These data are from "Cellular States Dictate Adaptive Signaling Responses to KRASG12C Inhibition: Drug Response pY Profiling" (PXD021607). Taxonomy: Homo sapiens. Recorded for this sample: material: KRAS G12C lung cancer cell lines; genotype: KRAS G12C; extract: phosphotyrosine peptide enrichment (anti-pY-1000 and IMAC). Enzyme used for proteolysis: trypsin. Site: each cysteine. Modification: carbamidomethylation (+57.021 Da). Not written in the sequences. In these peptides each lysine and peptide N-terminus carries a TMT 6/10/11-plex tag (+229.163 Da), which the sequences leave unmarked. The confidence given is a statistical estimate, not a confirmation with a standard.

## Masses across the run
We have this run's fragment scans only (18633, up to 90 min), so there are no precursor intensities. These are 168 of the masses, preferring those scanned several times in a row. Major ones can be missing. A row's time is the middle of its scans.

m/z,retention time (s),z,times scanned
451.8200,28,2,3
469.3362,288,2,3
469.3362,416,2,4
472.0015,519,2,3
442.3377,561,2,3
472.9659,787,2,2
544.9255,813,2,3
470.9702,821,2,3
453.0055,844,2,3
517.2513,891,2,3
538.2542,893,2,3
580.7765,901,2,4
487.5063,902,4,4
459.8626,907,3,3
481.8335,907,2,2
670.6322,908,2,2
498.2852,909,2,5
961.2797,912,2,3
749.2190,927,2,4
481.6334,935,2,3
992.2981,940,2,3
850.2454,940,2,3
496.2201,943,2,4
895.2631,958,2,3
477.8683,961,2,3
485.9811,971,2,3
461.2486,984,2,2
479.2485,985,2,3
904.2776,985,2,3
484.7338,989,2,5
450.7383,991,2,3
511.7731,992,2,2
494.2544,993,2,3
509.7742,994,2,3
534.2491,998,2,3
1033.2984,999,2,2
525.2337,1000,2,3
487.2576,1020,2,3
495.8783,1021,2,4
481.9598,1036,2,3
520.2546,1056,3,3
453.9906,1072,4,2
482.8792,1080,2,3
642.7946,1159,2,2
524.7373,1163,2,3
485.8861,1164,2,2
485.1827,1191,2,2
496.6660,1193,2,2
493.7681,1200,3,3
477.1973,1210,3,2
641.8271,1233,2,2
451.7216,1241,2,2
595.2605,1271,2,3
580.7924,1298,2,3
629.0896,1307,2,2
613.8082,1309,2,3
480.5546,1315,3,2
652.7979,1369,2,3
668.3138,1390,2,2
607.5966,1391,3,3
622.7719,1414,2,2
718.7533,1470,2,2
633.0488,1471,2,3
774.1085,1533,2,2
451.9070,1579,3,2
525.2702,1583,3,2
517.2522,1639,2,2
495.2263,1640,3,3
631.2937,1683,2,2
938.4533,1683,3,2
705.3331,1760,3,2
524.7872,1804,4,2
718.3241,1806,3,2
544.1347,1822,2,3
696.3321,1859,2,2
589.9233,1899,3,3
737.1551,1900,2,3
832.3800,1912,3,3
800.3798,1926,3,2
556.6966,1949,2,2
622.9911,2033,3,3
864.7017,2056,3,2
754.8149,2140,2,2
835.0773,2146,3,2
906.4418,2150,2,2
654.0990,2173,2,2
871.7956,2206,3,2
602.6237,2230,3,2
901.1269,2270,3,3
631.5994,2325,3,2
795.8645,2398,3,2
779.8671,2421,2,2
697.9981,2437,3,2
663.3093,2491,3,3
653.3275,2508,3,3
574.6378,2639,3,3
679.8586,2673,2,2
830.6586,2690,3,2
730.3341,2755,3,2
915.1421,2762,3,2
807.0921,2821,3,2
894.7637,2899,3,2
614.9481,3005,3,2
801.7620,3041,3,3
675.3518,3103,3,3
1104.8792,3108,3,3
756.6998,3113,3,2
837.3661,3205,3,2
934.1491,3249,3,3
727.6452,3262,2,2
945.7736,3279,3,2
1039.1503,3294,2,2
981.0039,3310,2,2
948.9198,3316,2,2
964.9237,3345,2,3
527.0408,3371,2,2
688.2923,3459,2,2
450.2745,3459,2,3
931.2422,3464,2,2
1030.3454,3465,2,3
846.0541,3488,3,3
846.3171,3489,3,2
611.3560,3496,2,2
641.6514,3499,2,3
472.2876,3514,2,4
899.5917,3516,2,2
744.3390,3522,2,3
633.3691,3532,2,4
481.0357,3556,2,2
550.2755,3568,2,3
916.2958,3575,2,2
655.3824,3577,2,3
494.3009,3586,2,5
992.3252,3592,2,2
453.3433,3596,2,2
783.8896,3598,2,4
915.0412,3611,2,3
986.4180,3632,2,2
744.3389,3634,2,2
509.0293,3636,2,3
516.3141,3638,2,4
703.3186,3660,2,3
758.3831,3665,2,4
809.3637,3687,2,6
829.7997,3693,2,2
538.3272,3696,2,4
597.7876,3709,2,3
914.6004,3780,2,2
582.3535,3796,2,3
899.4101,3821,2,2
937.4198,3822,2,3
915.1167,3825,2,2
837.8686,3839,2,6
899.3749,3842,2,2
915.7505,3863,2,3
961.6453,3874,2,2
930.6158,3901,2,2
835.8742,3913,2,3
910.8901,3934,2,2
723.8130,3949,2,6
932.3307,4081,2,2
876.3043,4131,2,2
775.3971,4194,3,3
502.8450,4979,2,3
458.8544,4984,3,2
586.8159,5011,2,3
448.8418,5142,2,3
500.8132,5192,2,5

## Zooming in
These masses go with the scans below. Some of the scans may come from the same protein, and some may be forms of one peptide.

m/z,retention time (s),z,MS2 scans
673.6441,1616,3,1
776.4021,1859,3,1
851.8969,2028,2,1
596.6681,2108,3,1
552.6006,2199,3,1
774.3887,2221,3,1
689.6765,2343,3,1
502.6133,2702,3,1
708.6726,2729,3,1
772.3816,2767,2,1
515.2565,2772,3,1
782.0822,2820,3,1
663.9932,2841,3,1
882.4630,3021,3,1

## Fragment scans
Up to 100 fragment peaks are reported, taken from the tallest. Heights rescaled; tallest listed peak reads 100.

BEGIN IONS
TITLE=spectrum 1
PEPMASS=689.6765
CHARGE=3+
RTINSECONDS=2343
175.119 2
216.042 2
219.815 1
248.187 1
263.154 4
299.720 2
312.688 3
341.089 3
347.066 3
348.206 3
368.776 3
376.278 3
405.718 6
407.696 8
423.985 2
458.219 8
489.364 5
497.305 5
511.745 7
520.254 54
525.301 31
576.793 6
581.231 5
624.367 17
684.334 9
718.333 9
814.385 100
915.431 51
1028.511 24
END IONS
Fragment matches:
y6 814.385
b8^2+ 520.254
y7 915.431
b3 525.301
y8 1028.511
b4 624.367
y7^2+ 458.219
y6^2+ 407.696
b8-17^2+ 511.745
b6^2+ 405.718
b9^2+ 576.793
a3 497.305
b3^2+ 263.154
b4^2+ 312.688
int PY[+79.9663] 341.089
b5^2+ 348.206
Imm-Y(ph) 216.042
y1 175.119
Best hit: ASHVADNDITPY[+79.9663]LVSR
P(correct): 0.99
Source protein: Serine/threonine-protein kinase PRP4 homolog (PRP4K, Q13523)

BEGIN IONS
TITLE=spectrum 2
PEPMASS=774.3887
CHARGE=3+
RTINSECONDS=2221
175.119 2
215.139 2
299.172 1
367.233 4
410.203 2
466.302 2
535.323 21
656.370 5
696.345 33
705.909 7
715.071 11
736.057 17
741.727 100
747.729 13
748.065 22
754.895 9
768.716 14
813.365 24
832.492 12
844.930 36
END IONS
Fragment matches:
precursor-98^3+ 741.727
y14^2+ 844.930
y11^2+ 696.345
y6 813.365
b3-98 535.323
precursor-17^3+ 768.716
b6-98 832.492
b11^2+ 754.895
b11-98^2+ 705.909
b10-98^2+ 656.370
b1 367.233
b2 466.302
y1 175.119
Best hit: HVS[+79.9663]PVTPPREVPIY[+79.9663]ANR
P(correct): 0.90
Source protein: Disintegrin and metalloproteinase domain-containing protein 9 (ADAM9, Q13443)

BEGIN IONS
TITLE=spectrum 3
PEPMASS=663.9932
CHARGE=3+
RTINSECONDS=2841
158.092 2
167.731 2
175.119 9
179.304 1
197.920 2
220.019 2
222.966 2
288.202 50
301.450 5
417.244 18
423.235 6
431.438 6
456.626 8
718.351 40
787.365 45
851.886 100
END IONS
Fragment matches:
b12^2+ 851.886
y2 288.202
b11^2+ 787.365
y5 718.351
y3 417.244
y1 175.119
y1-17 158.092
Best hit: GAY[+79.9663]SLSIRDWDEIR
P(correct): 0.80
Source protein: Tyrosine-protein kinase Yes (YES1, P07947), if the peptide is right

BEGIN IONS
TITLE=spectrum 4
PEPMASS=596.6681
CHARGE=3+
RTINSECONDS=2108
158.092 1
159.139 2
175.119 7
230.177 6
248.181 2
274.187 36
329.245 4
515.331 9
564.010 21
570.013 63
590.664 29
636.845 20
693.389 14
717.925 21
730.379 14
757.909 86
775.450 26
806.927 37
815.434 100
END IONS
Fragment matches:
b9^2+ 757.909
y2 274.187
precursor-18^3+ 590.664
precursor-98^3+ 564.010
b7^2+ 636.845
y10^2+ 730.379
b8^2+ 693.389
b6^2+ 515.331
y1 175.119
b1 329.245
y1-17 158.092
Best hit: VATKGNY[+79.9663]IEVR
P(correct): 0.99
Source protein: Protein phosphatase 1 regulatory subunit 29 (ELFN2, Q5R3F8)

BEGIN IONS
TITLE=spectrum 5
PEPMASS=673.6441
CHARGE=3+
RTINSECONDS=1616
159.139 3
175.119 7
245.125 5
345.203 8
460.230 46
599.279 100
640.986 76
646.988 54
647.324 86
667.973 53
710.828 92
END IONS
Fragment matches:
y5 599.279
b8^2+ 710.828
precursor-98^3+ 640.986
precursor-17^3+ 667.973
b2 460.230
b1 345.203
y1 175.119
y2-17 245.125
Best hit: DDGY[+79.9663]STKDSYSSR
P(correct): 0.85
Source protein: RNA-binding motif protein, X chromosome (RBMX, P38159) (or a close relative)

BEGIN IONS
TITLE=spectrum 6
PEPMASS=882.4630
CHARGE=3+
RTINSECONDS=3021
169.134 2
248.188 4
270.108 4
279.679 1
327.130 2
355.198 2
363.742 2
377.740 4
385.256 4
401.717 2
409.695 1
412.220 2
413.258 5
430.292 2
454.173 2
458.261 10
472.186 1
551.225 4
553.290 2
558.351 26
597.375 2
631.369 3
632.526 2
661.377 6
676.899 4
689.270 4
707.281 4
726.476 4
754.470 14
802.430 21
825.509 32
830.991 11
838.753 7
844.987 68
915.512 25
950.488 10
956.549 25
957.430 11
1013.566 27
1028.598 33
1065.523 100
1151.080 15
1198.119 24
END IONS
Fragment matches:
b15^2+ 844.987
b8 1028.598
b7 915.512
b21-18^2+ 1198.119
b6 802.430
y8 957.430
int PPLY[+79.9663] 551.225
b11^2+ 676.899
b4 631.369
int PLY[+79.9663] 454.173
Best hit: VSSQGNLIPARPAPAPPLY[+79.9663]SSLT
P(correct): 0.70
Alternative assignments: VSSQGNLIPARPAPAPPLYS[+79.9663]SLT (0.10); VSSQGNLIPARPAPAPPLYSS[+79.9663]LT (0.05)
Same sequence; the site is what is uncertain.
Source protein: Disintegrin and metalloproteinase domain-containing protein 9 (ADAM9, Q13443)

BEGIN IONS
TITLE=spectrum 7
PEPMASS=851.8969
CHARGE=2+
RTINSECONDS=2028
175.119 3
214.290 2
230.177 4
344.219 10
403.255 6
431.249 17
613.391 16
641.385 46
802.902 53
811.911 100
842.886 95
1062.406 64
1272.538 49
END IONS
Fragment matches:
precursor-18^2+ 842.886
y8 1062.406
precursor-98^2+ 802.902
y10 1272.538
b4 641.385
b2 431.249
a4 613.391
b1 344.219
a2 403.255
y1 175.119
Best hit: NSPLPNCTY[+79.9663]ATR
P(correct): 0.90
Source protein: Tight junction-associated protein 1 (TJAP1, Q5JTD0)

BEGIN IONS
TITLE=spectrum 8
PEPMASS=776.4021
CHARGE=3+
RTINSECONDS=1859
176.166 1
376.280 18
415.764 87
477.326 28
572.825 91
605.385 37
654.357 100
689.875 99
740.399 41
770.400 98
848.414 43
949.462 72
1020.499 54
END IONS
Fragment matches:
b9^2+ 654.357
b10^2+ 689.875
precursor-18^3+ 770.400
b8^2+ 572.825
b4^2+ 415.764
y5 949.462
y6 1020.499
y4 848.414
b11^2+ 740.399
y3 605.385
y2 477.326
y1 376.280
Best hit: GKADGGAEYATY[+79.9663]QTK
P(correct): 0.99
Source protein: Isoform B of Membrane cofactor protein (CD46, P15529-2) (or a close relative)

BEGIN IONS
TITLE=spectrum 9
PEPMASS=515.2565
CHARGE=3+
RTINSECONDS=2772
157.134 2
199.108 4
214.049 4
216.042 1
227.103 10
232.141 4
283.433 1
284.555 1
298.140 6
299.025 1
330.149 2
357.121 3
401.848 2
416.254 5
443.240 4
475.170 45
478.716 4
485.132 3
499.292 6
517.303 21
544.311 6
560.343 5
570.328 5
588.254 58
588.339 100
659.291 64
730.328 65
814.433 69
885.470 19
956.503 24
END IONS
Fragment matches:
b3 588.339
b5 814.433
y6 730.328
y5 659.291
y4 588.254
y3 475.170
b7 956.503
b2 517.303
b6 885.470
int PE 227.103
int APE 298.140
b2-18 499.292
a3 560.343
b3-18 570.328
b1 416.254
int PE-28 199.108
y8^2+ 478.716
y2 232.141
int LY[+79.9663] 357.121
y5^2+ 330.149
Imm-Y(ph) 216.042
Best hit: WTAPEAALY[+79.9663]GR
P(correct): 0.99
Source protein: Tyrosine-protein kinase Yes (YES1, P07947) (or a close relative)

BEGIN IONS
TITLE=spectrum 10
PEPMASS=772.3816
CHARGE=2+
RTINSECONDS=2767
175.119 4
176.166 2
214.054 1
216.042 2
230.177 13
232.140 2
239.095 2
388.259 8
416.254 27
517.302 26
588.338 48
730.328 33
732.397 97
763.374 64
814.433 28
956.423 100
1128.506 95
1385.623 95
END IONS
Same neutral mass as scan 9, at another charge and at about the same time. Shared peaks include scan 9's b1, b2, b3, b5, y2 and y6.
Fragment matches:
y8 956.423
y10 1128.506
precursor-18^2+ 763.374
b3 588.338
y6 730.328
b5 814.433
b1 416.254
b2 517.302
a1 388.259
y1 175.119
y2 232.140
Imm-Y(ph) 216.042
Best hit: WTAPEAALY[+79.9663]GR
P(correct): 0.95
Alternative assignments: WTAPEAIQY[+79.9663]R (0.05)
The fragments do not clearly separate these candidates.
Source protein: Tyrosine-protein kinase Yes (YES1, P07947) (or a close relative)

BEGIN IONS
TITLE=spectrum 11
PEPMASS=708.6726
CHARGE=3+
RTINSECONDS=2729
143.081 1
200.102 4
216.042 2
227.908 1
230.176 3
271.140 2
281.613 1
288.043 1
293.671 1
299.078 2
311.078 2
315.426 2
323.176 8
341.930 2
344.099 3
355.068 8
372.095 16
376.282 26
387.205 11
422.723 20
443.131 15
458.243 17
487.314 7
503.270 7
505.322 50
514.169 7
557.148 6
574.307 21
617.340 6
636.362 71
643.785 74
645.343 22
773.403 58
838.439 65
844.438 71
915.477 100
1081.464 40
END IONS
Fragment matches:
b8 915.477
b7 844.438
y3 636.362
y5 838.439
b6 773.403
y2 505.322
y6 1081.464
y1 376.282
b5 645.343
b4 574.307
int QY[+79.9663] 372.095
int AQY[+79.9663] 443.131
int AAQY[+79.9663] 514.169
y2-18 487.314
b3 503.270
int AQ 200.102
Imm-Y(ph) 216.042
int AAQ 271.140
int AA 143.081
Best hit: GTDAAQAAQY[+79.9663]MAMEK
P(correct): 0.99
Source protein: Sickle tail protein homolog (KIAA1217, Q5T5P2)

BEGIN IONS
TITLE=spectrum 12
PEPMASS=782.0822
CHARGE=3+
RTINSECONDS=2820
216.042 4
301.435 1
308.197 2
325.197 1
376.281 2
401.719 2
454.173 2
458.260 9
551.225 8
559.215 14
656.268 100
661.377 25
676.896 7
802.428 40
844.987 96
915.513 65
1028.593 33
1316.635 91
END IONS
Fragment matches:
y5 656.268
b15^2+ 844.987
y12 1316.635
b7 915.513
b6 802.428
b8 1028.593
y4 559.215
int PPLY[+79.9663] 551.225
b11^2+ 676.896
Imm-Y(ph) 216.042
int PLY[+79.9663] 454.173
int PPL 308.197
int PAR 325.197
Best hit: VSSQGNLIPARPAPAPPLY[+79.9663]S
P(correct): 0.90
Source protein: Disintegrin and metalloproteinase domain-containing protein 9 (ADAM9, Q13443)

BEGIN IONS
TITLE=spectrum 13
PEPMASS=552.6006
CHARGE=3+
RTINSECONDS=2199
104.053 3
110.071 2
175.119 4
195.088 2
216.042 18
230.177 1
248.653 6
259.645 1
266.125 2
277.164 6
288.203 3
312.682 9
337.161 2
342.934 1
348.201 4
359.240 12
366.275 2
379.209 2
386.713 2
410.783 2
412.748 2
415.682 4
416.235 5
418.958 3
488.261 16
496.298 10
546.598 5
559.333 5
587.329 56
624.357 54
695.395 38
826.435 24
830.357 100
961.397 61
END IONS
Fragment matches:
b4 830.357
b5 961.397
b3 587.329
y6 624.357
y7 695.395
y8 826.435
Imm-Y(ph) 216.042
b2 488.261
y3 359.240
y4 496.298
y6^2+ 312.682
y5^2+ 277.164
y4^2+ 248.653
a3 559.333
precursor-18^3+ 546.598
y1 175.119
y7^2+ 348.201
y2 288.203
Imm-M 104.053
int AAGH 337.161
int AGH 266.125
int GHAL 379.209
Imm-H 110.071
int GH 195.088
Best hit: EEVY[+79.9663]MAAGHALR
P(correct): 0.99
Source protein: Protein phosphatase 1 regulatory subunit 29 (ELFN2, Q5R3F8)

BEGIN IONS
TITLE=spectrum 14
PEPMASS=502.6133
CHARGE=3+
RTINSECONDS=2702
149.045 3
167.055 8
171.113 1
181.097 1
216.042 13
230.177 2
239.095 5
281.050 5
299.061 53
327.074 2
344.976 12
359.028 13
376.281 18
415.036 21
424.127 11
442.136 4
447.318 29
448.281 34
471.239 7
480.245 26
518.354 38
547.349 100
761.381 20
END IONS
Fragment matches:
b3 547.349
y3 518.354
b2 448.281
y2 447.318
y6^2+ 480.245
y4 761.381
y1 376.281
Imm-Y(ph) 216.042
y6-18^2+ 471.239
int AV 171.113
Best hit: FAVPTY[+79.9663]AAK
P(correct): 0.95
Source protein: Disintegrin and metalloproteinase domain-containing protein 9 (ADAM9, Q13443)

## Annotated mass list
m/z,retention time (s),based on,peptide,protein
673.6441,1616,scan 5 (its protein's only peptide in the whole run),DDGY[+79.9663]STKDSYSSR,RBMX (or a close relative) (rests on one peptide)
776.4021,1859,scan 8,GKADGGAEYATY[+79.9663]QTK,CD46 (or a close relative)
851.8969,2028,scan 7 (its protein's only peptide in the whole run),NSPLPNCTY[+79.9663]ATR,TJAP1 (rests on one peptide)
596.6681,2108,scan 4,VATKGNY[+79.9663]IEVR,ELFN2
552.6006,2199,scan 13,EEVY[+79.9663]MAAGHALR,ELFN2
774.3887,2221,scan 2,HVS[+79.9663]PVTPPREVPIY[+79.9663]ANR,ADAM9
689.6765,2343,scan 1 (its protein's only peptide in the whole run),ASHVADNDITPY[+79.9663]LVSR,PRP4K (rests on one peptide)
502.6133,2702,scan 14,FAVPTY[+79.9663]AAK,ADAM9
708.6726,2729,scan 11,GTDAAQAAQY[+79.9663]MAMEK,KIAA1217
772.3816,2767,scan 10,WTAPEAALY[+79.9663]GR,YES1 (or a close relative)
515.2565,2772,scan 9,WTAPEAALY[+79.9663]GR,YES1 (or a close relative)
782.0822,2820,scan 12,VSSQGNLIPARPAPAPPLY[+79.9663]S,ADAM9
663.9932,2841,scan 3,GAY[+79.9663]SLSIRDWDEIR (uncertain),"YES1, if the peptide is right"
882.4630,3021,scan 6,VSSQGNLIPARPAPAPPLY[+79.9663]SSLT (site uncertain),ADAM9

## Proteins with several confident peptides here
- Scans 2, 6, 12 and 14: 4 peptides of Disintegrin and metalloproteinase domain-containing protein 9 (ADAM9, Q13443). These scans cover residues 756-781 and 797-819 of its 819 residues.
- Scans 4 and 13: 2 peptides of Protein phosphatase 1 regulatory subunit 29 (ELFN2, Q5R3F8). These scans cover residues 496-506 and 782-793 of its 820 residues.